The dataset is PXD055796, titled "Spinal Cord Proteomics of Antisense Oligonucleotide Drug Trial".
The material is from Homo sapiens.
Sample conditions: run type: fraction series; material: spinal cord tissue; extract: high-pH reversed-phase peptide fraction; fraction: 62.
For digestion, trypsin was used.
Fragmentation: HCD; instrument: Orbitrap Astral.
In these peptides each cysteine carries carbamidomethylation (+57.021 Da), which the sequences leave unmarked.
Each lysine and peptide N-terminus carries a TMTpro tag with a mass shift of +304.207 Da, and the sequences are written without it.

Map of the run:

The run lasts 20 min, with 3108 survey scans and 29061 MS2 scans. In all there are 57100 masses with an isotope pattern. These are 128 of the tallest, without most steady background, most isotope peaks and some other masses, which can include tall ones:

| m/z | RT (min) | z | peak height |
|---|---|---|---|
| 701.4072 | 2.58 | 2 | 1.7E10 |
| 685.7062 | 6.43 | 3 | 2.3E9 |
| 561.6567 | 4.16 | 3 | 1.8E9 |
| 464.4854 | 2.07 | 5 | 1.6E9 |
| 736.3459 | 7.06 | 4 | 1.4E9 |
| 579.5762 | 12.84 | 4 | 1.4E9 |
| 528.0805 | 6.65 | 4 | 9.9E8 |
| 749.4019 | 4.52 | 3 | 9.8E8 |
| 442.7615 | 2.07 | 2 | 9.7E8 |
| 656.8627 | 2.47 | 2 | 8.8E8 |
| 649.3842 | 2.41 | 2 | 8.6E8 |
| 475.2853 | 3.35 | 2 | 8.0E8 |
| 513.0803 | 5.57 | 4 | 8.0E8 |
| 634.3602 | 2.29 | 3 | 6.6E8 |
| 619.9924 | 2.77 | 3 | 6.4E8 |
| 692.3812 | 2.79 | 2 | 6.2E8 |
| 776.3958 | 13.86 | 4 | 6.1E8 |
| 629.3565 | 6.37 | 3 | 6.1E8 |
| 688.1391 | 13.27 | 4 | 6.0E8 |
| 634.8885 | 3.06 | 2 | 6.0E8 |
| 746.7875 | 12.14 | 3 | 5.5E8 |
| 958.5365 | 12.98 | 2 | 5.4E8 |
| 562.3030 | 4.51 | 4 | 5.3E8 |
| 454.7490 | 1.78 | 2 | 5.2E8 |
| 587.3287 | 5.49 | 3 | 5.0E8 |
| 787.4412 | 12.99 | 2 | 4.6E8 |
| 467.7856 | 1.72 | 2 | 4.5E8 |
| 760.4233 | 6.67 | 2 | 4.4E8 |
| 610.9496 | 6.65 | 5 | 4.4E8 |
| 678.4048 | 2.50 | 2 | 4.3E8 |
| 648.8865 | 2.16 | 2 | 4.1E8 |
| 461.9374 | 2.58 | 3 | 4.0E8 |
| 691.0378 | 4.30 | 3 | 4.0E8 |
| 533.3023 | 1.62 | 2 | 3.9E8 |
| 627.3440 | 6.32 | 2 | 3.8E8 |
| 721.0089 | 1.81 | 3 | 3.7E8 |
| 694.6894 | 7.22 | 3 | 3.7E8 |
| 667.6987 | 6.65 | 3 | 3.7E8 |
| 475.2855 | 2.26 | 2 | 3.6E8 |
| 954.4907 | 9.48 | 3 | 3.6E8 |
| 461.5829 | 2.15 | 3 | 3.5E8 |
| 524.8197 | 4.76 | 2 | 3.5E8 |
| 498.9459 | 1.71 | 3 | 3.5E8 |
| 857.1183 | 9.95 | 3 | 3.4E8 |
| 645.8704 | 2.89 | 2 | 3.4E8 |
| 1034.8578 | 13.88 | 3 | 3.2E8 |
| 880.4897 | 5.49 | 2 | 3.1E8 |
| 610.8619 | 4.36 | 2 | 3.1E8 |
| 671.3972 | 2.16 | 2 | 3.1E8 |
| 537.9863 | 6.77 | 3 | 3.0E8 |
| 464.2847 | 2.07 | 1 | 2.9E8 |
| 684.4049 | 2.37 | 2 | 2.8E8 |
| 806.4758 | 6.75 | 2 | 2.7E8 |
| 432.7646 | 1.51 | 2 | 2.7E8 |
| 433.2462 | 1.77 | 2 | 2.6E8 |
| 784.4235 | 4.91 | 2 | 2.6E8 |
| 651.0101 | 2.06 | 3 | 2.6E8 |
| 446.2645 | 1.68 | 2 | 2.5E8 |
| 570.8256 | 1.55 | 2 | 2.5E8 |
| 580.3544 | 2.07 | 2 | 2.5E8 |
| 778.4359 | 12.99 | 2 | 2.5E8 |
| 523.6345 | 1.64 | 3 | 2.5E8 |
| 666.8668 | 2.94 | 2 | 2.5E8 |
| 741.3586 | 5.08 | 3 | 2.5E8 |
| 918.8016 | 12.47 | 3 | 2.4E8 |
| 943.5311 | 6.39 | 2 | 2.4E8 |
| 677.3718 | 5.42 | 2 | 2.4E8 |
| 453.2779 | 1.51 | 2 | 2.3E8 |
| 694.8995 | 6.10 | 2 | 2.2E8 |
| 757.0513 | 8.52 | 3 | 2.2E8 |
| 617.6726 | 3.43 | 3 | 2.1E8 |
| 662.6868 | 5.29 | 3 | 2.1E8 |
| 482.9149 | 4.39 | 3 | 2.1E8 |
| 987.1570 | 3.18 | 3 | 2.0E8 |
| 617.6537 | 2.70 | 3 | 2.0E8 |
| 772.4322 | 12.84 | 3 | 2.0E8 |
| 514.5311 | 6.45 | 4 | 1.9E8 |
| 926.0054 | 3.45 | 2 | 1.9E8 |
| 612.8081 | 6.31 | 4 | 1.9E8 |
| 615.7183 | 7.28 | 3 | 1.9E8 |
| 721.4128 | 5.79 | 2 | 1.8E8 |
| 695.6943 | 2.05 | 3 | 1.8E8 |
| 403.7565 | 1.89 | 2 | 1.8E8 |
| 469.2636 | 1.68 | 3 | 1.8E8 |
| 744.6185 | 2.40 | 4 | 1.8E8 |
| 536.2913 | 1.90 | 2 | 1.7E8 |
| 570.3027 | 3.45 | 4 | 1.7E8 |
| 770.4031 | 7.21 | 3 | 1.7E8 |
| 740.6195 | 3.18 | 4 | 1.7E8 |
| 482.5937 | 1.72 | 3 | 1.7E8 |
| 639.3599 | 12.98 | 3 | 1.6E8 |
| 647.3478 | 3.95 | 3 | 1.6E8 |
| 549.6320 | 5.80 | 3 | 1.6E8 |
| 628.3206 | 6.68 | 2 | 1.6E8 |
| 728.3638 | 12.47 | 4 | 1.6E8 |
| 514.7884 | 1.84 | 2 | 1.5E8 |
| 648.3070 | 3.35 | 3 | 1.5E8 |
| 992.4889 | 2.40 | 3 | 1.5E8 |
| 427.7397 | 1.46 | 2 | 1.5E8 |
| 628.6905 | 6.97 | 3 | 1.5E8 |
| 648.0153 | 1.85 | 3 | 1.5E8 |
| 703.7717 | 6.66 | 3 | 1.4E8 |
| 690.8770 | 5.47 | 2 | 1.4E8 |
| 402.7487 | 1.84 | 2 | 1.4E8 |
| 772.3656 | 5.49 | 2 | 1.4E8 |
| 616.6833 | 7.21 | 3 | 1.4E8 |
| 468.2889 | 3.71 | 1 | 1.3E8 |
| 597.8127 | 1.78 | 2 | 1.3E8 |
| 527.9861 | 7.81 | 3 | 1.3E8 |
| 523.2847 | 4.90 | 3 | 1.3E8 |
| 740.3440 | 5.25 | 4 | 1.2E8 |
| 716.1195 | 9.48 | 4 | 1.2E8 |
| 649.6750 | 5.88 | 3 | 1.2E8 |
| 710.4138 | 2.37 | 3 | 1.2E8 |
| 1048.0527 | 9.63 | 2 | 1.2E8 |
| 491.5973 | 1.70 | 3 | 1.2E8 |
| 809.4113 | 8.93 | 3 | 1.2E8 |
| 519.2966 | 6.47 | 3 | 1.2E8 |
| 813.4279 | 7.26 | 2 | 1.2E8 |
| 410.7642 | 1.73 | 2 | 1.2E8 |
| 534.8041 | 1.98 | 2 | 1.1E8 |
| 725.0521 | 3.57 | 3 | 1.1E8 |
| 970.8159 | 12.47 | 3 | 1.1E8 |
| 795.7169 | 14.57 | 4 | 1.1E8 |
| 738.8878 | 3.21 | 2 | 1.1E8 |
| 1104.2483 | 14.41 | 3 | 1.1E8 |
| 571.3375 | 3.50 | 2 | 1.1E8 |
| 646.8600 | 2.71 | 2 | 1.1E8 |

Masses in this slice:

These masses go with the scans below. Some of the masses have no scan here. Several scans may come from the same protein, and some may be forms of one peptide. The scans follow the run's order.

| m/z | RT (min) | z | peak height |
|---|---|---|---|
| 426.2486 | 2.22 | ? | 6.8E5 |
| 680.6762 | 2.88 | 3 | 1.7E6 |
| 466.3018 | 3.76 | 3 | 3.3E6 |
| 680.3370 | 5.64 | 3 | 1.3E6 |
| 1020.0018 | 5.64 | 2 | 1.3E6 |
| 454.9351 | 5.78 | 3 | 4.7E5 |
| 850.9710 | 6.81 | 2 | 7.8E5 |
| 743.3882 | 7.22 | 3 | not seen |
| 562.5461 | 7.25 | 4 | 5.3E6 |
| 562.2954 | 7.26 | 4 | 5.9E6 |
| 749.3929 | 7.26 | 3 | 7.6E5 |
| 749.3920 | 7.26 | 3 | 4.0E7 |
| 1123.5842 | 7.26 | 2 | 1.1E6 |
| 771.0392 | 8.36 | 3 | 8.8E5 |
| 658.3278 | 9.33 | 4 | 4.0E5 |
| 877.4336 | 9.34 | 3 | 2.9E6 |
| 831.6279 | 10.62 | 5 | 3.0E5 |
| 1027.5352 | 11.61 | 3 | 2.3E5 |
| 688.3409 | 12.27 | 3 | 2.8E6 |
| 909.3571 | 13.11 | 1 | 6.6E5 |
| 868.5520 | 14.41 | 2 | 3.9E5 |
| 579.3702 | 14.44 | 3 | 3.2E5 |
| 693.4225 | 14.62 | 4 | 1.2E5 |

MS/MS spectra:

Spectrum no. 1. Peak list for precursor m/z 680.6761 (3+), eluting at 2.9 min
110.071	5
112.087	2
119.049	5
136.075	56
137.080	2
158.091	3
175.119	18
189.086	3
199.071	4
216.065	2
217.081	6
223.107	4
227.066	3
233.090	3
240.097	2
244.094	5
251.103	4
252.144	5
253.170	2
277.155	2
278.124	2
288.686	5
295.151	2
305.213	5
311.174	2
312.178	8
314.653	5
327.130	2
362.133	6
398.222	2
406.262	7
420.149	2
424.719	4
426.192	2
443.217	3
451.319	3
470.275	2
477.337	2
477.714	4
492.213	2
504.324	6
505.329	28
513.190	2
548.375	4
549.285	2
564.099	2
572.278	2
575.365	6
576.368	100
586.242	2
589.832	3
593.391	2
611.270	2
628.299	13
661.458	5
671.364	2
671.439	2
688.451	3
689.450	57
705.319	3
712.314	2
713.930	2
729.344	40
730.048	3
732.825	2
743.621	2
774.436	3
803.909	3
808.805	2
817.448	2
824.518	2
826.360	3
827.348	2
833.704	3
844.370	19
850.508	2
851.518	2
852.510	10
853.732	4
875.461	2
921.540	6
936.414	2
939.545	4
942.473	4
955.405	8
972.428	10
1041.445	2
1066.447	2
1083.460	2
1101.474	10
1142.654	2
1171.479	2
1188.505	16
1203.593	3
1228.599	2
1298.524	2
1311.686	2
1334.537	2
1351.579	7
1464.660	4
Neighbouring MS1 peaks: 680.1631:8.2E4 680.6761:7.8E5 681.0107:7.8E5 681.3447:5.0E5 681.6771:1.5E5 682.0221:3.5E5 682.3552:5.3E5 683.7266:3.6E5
Identified fragments:
b3: 576.368
b4: 689.450
immonium Y: 136.075
y6: 729.344
b2: 505.329
y7: 844.370
y1: 175.119
y10: 1188.505
y5: 628.299
b5: 852.510
y8: 972.428
y9: 1101.474
y2: 312.178
y8-NH3: 955.405
b1: 406.262
y11: 1351.579
b6-H2O: 921.540
SE internal: 217.081
immonium H: 110.071
QD internal: 244.094
a4: 661.458
cleaved tag: 305.213
y5++: 314.653
a3: 548.375
y8-H2O++: 477.714
YS internal: 251.103
b6: 939.545
SE-H2O internal: 199.071
YS-CO internal: 223.107
y12: 1464.660
y3: 443.217
YS-H2O internal: 233.090
SE-CO internal: 189.086
y1-NH3: 158.091
y7-H2O: 826.360
a2: 477.337
y12++: 732.825
immonium R-NH3: 112.087
y7-NH3: 827.348
y6-NH3: 712.314
y11-NH3: 1334.537
a5: 824.518
y9-H2O: 1083.460
immonium Y isotope: 137.080
b4-H2O: 671.439
y10-NH3++: 586.242
y3-NH3: 426.192
y10-NH3: 1171.479
y5-NH3: 611.270
IY internal: 277.155
y2-NH3: 295.151
b9: 1311.686
Rank 1: TVAIYSEQDTGQMHR (99%)

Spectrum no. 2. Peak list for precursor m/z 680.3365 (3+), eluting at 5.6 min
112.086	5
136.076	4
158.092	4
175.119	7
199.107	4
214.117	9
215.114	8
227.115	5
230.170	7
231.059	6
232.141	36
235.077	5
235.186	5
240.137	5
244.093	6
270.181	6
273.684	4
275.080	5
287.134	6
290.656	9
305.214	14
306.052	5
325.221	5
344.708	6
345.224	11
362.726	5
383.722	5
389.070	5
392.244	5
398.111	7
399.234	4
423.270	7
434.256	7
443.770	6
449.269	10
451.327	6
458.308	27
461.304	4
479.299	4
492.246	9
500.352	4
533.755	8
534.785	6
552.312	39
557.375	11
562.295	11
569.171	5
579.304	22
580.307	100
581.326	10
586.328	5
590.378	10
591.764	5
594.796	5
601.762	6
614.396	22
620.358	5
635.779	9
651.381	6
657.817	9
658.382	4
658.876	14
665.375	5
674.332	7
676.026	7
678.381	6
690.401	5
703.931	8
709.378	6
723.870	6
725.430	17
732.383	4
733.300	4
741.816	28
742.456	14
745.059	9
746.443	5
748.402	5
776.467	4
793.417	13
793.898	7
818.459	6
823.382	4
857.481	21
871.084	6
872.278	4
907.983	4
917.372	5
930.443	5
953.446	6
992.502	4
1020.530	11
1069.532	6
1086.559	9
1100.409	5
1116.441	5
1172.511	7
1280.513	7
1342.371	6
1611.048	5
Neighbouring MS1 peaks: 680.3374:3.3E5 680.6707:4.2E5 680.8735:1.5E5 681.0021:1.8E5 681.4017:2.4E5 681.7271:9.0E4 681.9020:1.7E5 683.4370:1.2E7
Identified fragments:
b3: 580.307
a3: 552.312
y2: 232.141
y4: 458.308
y6: 614.396
y8: 857.481
y7-NH3: 725.430
cleaved tag: 305.214
y7: 742.456
b5: 793.417
y3: 345.224
b3-H2O: 562.295
y5: 557.375
b2: 449.269
y10: 1086.559
VN internal: 214.117
y2-NH3: 215.114
prec-H2O+++: 674.332
y1: 175.119
b9-NH3: 1280.513
DD internal: 231.059
GVL internal: 270.181
b6: 953.446
DQ internal: 244.093
y10-NH3: 1069.532
NC internal: 275.080
b1: 392.244
immonium R-NH3: 112.086
y1-NH3: 158.092
Rank 1: SGMVNCNDDQGVLLGR (99%)

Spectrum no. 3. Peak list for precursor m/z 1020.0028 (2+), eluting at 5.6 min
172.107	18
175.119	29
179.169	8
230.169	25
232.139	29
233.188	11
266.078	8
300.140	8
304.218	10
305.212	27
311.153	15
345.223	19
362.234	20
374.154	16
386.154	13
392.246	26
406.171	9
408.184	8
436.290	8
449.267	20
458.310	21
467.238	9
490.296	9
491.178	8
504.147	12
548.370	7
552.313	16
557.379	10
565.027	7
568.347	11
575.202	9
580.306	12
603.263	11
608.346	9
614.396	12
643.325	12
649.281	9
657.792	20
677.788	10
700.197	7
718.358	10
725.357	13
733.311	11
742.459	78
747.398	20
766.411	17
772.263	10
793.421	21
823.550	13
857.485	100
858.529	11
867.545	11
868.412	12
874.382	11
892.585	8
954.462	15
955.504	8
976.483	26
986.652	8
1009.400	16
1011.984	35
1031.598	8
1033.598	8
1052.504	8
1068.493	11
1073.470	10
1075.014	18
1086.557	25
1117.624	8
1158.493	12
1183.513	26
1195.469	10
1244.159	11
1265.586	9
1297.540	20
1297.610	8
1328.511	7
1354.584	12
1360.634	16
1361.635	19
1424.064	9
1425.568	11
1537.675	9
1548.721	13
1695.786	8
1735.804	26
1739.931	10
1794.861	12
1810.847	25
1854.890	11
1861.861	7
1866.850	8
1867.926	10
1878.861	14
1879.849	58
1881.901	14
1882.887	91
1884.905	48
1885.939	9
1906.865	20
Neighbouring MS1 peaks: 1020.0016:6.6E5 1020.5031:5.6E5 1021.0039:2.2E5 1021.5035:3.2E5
Same neutral mass as scan 2, at another charge and at about the same time. Shared peaks include scan 2's y2, y3, y4, y5, y6, y7, y8 and y10.
Identified fragments:
y8: 857.485
y7: 742.459
y2: 232.139
y1: 175.119
cleaved tag: 305.212
b1: 392.246
y10: 1086.557
y4: 458.310
b5: 793.421
b9: 1297.540
b2: 449.267
y12 isotope: 1361.635
y3: 345.223
y12: 1360.634
a3: 552.313
y6: 614.396
b3: 580.306
NCND internal: 504.147
y5: 557.379
Rank 1: SGMVNCNDDQGVLLGR (99%)

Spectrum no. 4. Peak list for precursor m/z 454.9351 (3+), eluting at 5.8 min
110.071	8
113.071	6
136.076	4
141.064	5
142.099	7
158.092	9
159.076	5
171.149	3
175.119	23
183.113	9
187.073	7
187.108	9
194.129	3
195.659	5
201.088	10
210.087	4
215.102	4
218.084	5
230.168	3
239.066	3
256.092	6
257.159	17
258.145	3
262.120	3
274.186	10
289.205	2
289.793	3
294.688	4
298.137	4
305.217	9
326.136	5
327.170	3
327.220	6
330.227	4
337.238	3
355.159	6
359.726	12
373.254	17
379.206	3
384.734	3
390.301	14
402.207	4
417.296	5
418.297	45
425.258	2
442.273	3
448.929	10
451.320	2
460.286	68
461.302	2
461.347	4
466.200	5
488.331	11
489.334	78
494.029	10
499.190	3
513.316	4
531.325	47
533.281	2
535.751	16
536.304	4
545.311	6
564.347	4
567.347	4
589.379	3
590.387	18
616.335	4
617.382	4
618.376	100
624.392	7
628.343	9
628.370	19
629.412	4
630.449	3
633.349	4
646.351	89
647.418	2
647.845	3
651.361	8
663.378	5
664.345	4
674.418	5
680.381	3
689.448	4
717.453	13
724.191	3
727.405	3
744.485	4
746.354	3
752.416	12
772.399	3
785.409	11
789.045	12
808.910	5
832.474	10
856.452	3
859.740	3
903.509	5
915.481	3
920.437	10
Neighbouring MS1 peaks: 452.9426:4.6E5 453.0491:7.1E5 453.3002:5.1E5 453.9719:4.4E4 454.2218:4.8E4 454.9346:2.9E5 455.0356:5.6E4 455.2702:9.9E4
Identified fragments:
b3: 618.376
y6: 646.351
b2: 489.334
y4: 460.286
y5: 531.325
b1: 418.297
y1: 175.119
a3: 590.387
y2-NH3: 257.159
y3: 373.254
a1: 390.301
y2: 274.186
prec-H2O+++: 448.929
b5: 832.474
AE internal: 201.088
y6-H2O: 628.343
SV internal: 187.108
y1-NH3: 158.092
DA internal: 187.073
b6: 903.509
AS internal: 159.076
AS-H2O internal: 141.064
y5-H2O: 513.316
VD internal: 215.102
y4-H2O: 442.273
y7-H2O: 727.405
y8-H2O: 856.452
ASV internal: 258.145
Rank 1: IAEVDASVVR (99%)

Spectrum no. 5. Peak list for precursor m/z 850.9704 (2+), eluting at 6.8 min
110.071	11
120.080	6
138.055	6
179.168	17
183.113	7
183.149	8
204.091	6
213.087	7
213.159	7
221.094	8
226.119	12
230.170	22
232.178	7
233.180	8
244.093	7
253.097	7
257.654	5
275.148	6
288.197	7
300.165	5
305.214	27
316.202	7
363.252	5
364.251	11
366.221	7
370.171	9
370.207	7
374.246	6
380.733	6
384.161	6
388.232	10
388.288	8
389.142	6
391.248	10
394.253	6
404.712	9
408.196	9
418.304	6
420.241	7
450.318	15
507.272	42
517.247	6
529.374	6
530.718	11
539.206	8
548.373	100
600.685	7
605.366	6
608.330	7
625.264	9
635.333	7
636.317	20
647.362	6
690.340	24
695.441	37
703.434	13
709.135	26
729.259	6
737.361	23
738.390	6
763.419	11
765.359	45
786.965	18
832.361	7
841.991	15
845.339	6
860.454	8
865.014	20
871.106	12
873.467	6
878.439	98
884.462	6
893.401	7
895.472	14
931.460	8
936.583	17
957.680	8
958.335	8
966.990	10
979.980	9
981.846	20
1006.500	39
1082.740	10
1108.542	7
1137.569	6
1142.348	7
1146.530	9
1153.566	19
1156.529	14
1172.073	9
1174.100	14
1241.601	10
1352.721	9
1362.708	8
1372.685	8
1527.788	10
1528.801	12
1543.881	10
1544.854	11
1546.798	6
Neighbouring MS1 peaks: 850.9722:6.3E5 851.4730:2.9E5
Identified fragments:
y2: 548.373
b5: 878.439
b4: 765.359
b2: 507.272
b6: 1006.500
y3: 695.441
cleaved tag: 305.214
a4: 737.361
b3: 636.317
b7: 1153.566
y5: 936.583
a1: 364.251
immonium F: 120.080
Rank 1: SDEELQFPK (99%)

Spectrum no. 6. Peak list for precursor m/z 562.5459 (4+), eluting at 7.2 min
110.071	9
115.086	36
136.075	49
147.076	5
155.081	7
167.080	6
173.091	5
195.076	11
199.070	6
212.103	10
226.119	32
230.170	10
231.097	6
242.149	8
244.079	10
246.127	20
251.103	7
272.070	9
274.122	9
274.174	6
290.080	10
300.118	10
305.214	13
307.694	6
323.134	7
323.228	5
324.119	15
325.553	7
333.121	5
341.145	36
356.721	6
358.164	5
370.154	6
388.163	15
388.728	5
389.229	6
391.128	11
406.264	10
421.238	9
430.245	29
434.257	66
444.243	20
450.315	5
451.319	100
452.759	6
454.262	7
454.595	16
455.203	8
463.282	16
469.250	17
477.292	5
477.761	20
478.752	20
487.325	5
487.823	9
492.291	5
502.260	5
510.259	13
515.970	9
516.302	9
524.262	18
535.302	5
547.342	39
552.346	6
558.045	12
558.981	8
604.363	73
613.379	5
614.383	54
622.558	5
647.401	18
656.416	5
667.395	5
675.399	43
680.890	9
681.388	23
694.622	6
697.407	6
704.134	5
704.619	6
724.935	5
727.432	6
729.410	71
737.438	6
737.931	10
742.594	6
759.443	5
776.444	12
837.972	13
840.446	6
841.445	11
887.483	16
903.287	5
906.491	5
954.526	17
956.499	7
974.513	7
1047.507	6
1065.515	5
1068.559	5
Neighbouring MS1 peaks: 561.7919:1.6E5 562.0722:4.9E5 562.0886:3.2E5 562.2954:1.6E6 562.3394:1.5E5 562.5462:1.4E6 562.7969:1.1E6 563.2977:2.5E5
Identified fragments:
y1: 451.319
b3: 604.363
y3: 729.410
b1: 434.257
y2: 614.383
immonium Y: 136.075
b4: 675.399
b2: 547.342
PQD internal: 341.145
PQ internal: 226.119
y5++: 477.761
CI-CO internal: 246.127
a4: 647.401
y5: 954.526
y5-NH3++: 469.250
b6-H2O: 887.483
CIN internal: 388.163
cleaved tag: 305.214
prec-NH3++++: 558.045
b5: 776.444
TEC internal: 391.128
y4-NH3 isotope: 841.445
NP internal: 212.103
a1: 406.264
EC internal: 290.080
CI internal: 274.122
EC-H2O internal: 272.070
LGA internal: 242.149
AT-H2O internal: 155.081
y2++: 307.694
b7-H2O: 1047.507
y4-NH3: 840.446
TE internal: 231.097
b7: 1065.515
y6: 1068.559
AT internal: 173.091
Rank 1: ELGATECINPQDYK selected as M+1 (99%)

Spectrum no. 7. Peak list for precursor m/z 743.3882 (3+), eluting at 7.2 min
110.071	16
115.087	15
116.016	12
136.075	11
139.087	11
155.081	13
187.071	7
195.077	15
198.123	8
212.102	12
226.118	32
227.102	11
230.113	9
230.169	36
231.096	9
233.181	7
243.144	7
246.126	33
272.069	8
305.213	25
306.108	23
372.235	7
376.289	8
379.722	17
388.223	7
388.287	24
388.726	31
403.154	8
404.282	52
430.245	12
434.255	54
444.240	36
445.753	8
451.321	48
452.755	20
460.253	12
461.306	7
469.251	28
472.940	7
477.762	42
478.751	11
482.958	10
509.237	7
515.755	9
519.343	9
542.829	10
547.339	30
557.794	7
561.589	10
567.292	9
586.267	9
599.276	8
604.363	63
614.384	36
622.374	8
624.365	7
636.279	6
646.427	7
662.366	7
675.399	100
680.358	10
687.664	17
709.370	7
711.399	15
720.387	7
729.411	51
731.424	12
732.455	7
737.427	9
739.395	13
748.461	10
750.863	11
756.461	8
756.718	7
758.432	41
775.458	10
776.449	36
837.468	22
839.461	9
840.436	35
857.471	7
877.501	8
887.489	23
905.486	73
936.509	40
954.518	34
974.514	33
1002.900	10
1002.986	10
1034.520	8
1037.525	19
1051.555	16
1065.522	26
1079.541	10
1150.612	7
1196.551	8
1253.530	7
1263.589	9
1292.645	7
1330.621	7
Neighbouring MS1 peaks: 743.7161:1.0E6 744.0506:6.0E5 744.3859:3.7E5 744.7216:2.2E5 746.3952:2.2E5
Identified fragments: -
Rank 1: no peptide assigned

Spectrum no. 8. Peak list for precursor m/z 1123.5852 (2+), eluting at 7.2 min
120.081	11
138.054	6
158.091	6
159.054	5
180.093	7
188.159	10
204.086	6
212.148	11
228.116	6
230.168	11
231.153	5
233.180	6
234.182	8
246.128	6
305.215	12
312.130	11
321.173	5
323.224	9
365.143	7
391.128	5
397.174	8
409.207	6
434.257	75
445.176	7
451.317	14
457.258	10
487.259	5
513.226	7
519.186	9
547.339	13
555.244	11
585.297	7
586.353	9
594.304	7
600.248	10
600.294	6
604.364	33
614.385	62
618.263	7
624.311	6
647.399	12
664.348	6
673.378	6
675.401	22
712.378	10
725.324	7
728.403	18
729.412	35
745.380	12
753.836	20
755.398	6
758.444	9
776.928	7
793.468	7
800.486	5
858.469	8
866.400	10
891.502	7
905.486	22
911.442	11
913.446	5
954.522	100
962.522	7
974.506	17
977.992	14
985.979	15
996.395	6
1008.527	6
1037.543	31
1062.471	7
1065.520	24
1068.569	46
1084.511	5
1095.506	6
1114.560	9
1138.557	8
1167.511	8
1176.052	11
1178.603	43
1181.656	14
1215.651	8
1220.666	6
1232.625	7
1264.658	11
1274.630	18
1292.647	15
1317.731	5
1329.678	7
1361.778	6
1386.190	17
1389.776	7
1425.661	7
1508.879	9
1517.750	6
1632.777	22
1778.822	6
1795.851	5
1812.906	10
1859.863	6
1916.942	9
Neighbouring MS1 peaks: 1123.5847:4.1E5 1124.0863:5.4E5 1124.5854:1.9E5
Identified fragments:
y5: 954.522
b1: 434.257
y2: 614.385
y6: 1068.569
b8: 1178.603
y3: 729.412
b3: 604.364
b7: 1065.520
b6: 905.486
b4: 675.401
b12: 1632.777
b9-H2O: 1274.630
b9: 1292.647
y1: 451.317
y7: 1181.656
b2: 547.339
cleaved tag: 305.215
a9: 1264.658
y3-NH3: 712.378
y13: 1812.906
b5-H2O: 758.444
b3-H2O: 586.353
prec-H2O++: 1114.560
b11: 1517.750
b13-NH3: 1778.822
TEC internal: 391.128
b13: 1795.851
Rank 1: ELGATECINPQDYK (99%)

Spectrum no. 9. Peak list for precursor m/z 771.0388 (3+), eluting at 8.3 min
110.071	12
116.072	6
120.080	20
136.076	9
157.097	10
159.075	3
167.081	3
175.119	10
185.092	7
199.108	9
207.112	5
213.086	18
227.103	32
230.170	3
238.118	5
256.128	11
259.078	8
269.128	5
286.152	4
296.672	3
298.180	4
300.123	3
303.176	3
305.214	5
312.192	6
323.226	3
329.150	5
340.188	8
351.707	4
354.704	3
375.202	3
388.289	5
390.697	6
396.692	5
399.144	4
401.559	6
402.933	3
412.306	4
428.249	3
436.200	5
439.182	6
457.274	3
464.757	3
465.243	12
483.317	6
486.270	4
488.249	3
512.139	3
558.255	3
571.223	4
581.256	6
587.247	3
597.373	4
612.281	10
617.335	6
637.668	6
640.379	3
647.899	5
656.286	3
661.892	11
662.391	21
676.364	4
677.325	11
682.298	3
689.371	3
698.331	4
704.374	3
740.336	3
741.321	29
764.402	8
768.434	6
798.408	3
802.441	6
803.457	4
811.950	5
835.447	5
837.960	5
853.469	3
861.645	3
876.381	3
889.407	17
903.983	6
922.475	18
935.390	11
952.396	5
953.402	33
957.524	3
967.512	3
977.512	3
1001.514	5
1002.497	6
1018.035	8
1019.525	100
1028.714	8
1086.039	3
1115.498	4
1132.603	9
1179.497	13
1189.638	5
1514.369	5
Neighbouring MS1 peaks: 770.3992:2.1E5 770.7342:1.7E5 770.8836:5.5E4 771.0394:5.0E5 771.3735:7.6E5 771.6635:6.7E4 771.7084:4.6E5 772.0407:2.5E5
Identified fragments:
y9: 1019.525
b5: 953.402
b3: 741.321
immonium F: 120.080
y8: 922.475
b5-CH4SO: 889.407
b7: 1179.497
b1: 465.243
b3-CH4SO: 677.325
PSA internal: 256.128
b5-H2O: 935.390
b2: 612.281
y1: 175.119
y10: 1132.603
PEI internal: 340.188
y6: 764.402
y9-NH3: 1002.497
EPDP internal: 439.182
y5: 617.335
cleaved tag: 305.214
PSA-H2O internal: 238.118
y7: 835.447
y9-H2O: 1001.514
y4-NH3: 486.270
y2-NH3: 286.152
b7-CH4SO: 1115.498
y2: 303.176
Rank 1: CM[Oxidation]EPDPEIPSAFNSLQR (99%)

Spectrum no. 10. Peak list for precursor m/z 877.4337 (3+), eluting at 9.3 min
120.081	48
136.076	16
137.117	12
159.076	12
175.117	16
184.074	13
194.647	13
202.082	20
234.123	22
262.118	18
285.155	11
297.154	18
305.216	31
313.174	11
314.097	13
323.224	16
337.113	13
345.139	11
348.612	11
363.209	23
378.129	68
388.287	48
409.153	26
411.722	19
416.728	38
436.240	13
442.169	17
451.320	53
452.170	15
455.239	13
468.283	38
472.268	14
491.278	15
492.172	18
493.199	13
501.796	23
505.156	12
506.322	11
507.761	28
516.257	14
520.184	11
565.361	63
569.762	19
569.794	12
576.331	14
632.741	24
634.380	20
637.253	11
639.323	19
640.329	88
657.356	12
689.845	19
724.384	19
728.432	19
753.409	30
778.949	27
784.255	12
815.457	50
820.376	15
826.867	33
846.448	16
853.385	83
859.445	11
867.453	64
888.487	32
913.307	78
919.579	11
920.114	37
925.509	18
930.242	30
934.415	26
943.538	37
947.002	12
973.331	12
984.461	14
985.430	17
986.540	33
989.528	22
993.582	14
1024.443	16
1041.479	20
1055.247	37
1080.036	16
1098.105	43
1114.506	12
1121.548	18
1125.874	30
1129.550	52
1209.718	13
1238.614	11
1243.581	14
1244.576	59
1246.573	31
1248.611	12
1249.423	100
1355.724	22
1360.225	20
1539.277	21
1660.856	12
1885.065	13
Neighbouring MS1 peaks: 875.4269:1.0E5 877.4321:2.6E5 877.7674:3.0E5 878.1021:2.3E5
Identified fragments:
b3: 640.329
FDD internal: 378.129
b5: 867.453
y2: 565.361
b8: 1244.576
y1: 451.320
b7: 1129.550
y4: 815.457
immonium F: 120.081
b1: 468.283
cleaved tag: 305.216
b4: 753.409
y3: 728.432
y5-H2O: 925.509
NFDD internal: 492.172
immonium Y: 136.076
y5++: 472.268
SEQ internal: 345.139
Rank 1: YGDINFDDLNSEQSYNK (99%)

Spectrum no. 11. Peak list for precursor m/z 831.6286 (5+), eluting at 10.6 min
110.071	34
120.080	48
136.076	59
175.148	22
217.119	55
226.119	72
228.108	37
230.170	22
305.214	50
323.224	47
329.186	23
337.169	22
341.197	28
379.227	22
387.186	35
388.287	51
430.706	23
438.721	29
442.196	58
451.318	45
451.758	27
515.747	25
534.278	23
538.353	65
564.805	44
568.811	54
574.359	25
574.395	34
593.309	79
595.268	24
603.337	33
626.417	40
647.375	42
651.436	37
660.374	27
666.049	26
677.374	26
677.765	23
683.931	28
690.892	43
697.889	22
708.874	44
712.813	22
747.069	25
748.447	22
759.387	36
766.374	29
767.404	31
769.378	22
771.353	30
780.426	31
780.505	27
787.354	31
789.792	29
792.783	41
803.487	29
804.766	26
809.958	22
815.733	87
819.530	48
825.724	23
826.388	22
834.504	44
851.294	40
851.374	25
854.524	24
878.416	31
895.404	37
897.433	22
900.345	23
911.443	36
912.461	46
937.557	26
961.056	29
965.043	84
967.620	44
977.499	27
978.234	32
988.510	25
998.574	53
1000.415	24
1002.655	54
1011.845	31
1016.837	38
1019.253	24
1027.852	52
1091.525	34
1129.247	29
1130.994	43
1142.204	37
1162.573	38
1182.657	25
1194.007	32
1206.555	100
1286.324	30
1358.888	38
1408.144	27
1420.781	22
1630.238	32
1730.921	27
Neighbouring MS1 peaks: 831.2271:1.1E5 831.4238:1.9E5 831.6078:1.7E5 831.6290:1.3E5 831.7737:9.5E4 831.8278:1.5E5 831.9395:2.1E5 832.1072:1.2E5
Identified fragments:
b8: 1206.555
y2: 538.353
immonium Y: 136.076
y12++: 998.574
cleaved tag: 305.214
immonium F: 120.080
y5: 819.530
y1: 451.318
y6++: 626.417
y3: 651.436
b7: 1091.525
b5: 878.416
y7++: 683.931
y12+++: 666.049
y8++: 748.447
Rank 1: QDNESNVDPRDDVFGYPQQFEDKPALSK selected as M+3 (85%)

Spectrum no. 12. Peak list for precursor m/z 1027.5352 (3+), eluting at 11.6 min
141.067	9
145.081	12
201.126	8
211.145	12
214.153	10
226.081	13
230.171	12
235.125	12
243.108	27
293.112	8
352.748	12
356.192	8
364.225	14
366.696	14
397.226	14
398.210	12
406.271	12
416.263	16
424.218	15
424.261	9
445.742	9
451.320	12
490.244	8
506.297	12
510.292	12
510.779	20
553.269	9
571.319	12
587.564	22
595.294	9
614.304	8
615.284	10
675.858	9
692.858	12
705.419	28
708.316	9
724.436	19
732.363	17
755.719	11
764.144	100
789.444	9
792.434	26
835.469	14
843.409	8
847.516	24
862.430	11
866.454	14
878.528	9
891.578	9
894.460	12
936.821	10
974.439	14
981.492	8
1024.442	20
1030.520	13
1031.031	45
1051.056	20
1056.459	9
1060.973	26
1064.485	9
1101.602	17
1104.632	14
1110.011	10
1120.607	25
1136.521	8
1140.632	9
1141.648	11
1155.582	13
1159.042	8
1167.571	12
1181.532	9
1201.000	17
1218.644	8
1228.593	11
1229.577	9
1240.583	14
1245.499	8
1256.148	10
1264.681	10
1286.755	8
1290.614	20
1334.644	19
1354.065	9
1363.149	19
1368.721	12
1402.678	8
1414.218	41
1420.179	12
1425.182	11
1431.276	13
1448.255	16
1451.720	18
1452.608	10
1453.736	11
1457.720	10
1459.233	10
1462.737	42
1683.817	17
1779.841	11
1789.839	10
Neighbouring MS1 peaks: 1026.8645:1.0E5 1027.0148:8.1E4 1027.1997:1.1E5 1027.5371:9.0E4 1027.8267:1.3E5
Identified fragments: -
Rank 1: unknown

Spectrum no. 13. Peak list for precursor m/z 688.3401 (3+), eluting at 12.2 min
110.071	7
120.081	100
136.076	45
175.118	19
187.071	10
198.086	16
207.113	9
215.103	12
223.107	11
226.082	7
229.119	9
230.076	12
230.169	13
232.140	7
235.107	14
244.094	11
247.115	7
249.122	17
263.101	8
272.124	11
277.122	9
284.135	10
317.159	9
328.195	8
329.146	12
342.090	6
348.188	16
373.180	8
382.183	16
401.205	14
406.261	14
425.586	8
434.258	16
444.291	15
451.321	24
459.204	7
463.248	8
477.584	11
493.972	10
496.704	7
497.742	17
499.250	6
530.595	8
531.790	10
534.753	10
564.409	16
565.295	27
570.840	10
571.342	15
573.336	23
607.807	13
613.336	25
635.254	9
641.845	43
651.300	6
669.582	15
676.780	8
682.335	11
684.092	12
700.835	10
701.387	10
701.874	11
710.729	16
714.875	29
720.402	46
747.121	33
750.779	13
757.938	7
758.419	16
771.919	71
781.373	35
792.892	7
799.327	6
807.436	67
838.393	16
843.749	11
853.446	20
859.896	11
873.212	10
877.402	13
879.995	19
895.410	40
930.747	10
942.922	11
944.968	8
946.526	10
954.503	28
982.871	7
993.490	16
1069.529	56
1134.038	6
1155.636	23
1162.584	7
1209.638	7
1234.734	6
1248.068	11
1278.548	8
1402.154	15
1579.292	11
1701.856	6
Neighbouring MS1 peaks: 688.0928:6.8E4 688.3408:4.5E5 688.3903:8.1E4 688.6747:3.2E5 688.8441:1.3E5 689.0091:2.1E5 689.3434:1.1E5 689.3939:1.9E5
Identified fragments:
immonium F: 120.081
y7: 807.436
y9: 1069.529
y6: 720.402
b6: 895.410
b4: 781.373
y8: 954.503
b2: 565.295
y5: 573.336
y1: 175.118
b5: 838.393
b1: 434.258
y4: 444.291
a1: 406.261
b6-H2O: 877.402
DGGV internal: 329.146
DGG internal: 230.076
prec-H2O+++: 682.335
GVD internal: 272.124
y3-NH3: 328.195
y2: 232.140
Rank 1: EMTDGGVDFSFEVIGR (99%)

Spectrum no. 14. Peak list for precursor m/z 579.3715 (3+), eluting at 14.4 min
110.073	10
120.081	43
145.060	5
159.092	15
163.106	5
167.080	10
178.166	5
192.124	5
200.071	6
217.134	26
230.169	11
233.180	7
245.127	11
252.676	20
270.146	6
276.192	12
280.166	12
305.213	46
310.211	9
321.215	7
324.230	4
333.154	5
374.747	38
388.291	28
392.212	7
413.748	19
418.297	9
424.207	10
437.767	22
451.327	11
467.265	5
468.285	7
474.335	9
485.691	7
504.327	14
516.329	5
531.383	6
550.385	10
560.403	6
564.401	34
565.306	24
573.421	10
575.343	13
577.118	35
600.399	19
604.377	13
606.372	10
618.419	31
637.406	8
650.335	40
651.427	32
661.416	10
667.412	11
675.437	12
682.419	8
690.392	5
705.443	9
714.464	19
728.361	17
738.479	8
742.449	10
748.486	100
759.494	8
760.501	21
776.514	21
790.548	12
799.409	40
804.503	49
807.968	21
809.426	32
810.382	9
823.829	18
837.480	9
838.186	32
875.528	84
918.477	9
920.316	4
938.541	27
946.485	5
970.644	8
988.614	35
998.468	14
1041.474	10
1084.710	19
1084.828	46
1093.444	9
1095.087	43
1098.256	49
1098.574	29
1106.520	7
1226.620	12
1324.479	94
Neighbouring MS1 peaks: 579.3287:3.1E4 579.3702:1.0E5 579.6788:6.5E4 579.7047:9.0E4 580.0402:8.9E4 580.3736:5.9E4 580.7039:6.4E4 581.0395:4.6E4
Identified fragments:
y4: 748.486
b5: 875.528
b4: 804.503
cleaved tag: 305.213
y4++: 374.747
b6: 988.614
y2: 564.401
y3: 651.427
b3: 618.419
b3-H2O: 600.399
immonium W: 159.092
b1: 418.297
Rank 1: LSIWAIPSLK (99%)

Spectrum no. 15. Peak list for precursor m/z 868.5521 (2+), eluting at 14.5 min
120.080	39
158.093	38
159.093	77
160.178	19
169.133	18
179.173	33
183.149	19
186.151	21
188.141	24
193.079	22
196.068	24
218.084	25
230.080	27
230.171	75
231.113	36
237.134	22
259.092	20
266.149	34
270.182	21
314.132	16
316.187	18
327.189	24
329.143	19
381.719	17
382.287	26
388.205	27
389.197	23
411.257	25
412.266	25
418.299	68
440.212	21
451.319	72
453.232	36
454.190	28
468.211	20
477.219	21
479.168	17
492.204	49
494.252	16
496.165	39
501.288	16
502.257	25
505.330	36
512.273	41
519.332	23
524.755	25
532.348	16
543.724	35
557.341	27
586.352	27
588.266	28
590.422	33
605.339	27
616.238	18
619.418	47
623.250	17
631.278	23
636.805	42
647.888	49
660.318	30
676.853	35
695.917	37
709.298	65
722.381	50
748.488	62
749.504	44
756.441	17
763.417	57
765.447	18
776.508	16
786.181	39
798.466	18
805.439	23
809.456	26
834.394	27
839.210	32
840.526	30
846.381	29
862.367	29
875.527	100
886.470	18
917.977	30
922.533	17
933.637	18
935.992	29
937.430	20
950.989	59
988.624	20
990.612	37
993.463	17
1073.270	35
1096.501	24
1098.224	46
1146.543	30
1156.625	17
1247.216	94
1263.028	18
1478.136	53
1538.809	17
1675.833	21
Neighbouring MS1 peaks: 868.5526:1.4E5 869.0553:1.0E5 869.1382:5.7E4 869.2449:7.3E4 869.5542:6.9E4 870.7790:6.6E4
Same neutral mass as scan 14, in a different charge state and at about the same time. Recurring here: scan 14's b1, b5, b6 and y4.
Identified fragments:
b5: 875.527
immonium W: 159.093
y1: 451.319
b1: 418.299
y4: 748.488
b2: 505.330
a3: 590.422
b6: 988.624
Rank 1: LSIWAIPSLK (90%)

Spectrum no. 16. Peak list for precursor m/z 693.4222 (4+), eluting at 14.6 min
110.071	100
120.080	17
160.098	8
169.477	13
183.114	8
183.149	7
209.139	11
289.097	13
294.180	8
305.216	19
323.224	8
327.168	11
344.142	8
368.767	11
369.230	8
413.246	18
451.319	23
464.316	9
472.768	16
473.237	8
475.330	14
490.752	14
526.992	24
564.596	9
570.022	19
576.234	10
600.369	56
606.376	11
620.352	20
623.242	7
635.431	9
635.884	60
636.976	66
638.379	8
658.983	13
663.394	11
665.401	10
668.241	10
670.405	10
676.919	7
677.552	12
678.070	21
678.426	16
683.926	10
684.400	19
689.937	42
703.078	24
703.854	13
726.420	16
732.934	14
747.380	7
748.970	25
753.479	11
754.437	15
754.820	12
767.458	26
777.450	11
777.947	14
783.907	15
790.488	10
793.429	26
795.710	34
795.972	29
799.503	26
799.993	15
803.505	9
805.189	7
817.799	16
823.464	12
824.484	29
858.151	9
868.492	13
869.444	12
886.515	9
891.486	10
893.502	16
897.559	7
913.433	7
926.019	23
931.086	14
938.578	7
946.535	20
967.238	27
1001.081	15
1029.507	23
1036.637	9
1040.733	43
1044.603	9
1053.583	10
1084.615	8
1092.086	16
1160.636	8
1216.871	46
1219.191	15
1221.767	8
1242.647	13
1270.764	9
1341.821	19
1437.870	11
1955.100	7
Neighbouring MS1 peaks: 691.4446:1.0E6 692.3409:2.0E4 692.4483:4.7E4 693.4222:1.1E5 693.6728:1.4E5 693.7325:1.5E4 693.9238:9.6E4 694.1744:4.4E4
Identified fragments:
immonium H: 110.071
b6++: 635.884
b5++: 600.369
y4: 824.484
b9++: 799.503
b8++: 748.970
y1: 451.319
cleaved tag: 305.216
immonium F: 120.080
b9-H2O++: 790.488
y6: 1036.637
b6: 1270.764
Rank 1: KFSLDALITHVLPFEK (90%)

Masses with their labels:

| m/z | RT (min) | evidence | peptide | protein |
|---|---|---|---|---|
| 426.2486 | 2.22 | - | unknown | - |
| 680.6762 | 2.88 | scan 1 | TVAIYSEQDTGQMHR | PC |
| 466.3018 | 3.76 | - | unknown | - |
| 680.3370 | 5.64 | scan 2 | SGMVNCNDDQGVLLGR | TGM2 |
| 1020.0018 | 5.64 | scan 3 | SGMVNCNDDQGVLLGR | TGM2 |
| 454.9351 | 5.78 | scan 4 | IAEVDASVVR | UQCRC1 |
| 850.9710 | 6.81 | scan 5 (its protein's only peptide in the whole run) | SDEELQFPK | SPIRE1 (rests on one peptide) |
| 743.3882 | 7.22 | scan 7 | unknown | - |
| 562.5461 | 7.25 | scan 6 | ELGATECINPQDYK selected as M+1 | ADH1B (or a close relative) |
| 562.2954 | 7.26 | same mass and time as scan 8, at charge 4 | ELGATECINPQDYK | ADH1B (or a close relative) |
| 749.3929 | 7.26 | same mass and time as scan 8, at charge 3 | ELGATECINPQDYK | ADH1B (or a close relative) |
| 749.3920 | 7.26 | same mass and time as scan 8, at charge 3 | ELGATECINPQDYK | ADH1B (or a close relative) |
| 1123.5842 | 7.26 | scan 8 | ELGATECINPQDYK | ADH1B (or a close relative) |
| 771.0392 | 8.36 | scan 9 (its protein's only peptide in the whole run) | CM[Oxidation]EPDPEIPSAFNSLQR | ADPRS (rests on one peptide) |
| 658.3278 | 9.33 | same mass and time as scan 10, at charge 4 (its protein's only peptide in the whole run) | YGDINFDDLNSEQSYNK | RDH14 (rests on one peptide) |
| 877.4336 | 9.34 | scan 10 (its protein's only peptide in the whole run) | YGDINFDDLNSEQSYNK | RDH14 (rests on one peptide) |
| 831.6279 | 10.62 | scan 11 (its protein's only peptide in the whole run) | QDNESNVDPRDDVFGYPQQFEDKPALSK selected as M+3 | USP9X (rests on one peptide) |
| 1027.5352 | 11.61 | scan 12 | unknown | - |
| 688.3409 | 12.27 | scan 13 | EMTDGGVDFSFEVIGR | ADH1B (or a close relative) |
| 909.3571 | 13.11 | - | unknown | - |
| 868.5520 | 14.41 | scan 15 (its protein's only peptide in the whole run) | LSIWAIPSLK | NBAS (rests on one peptide) |
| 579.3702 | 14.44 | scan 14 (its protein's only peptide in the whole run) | LSIWAIPSLK | NBAS (rests on one peptide) |
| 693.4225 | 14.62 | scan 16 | KFSLDALITHVLPFEK | ADH1B (or a close relative) |

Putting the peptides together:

- Scans 6, 8, 13 and 16: 3 peptides of All-trans-retinol dehydrogenase [NAD(+)] ADH1B (ADH1B, P00325). These scans cover residues 235-248, 257-272 and 340-355 of its 375 residues. Each could also come from a close relative.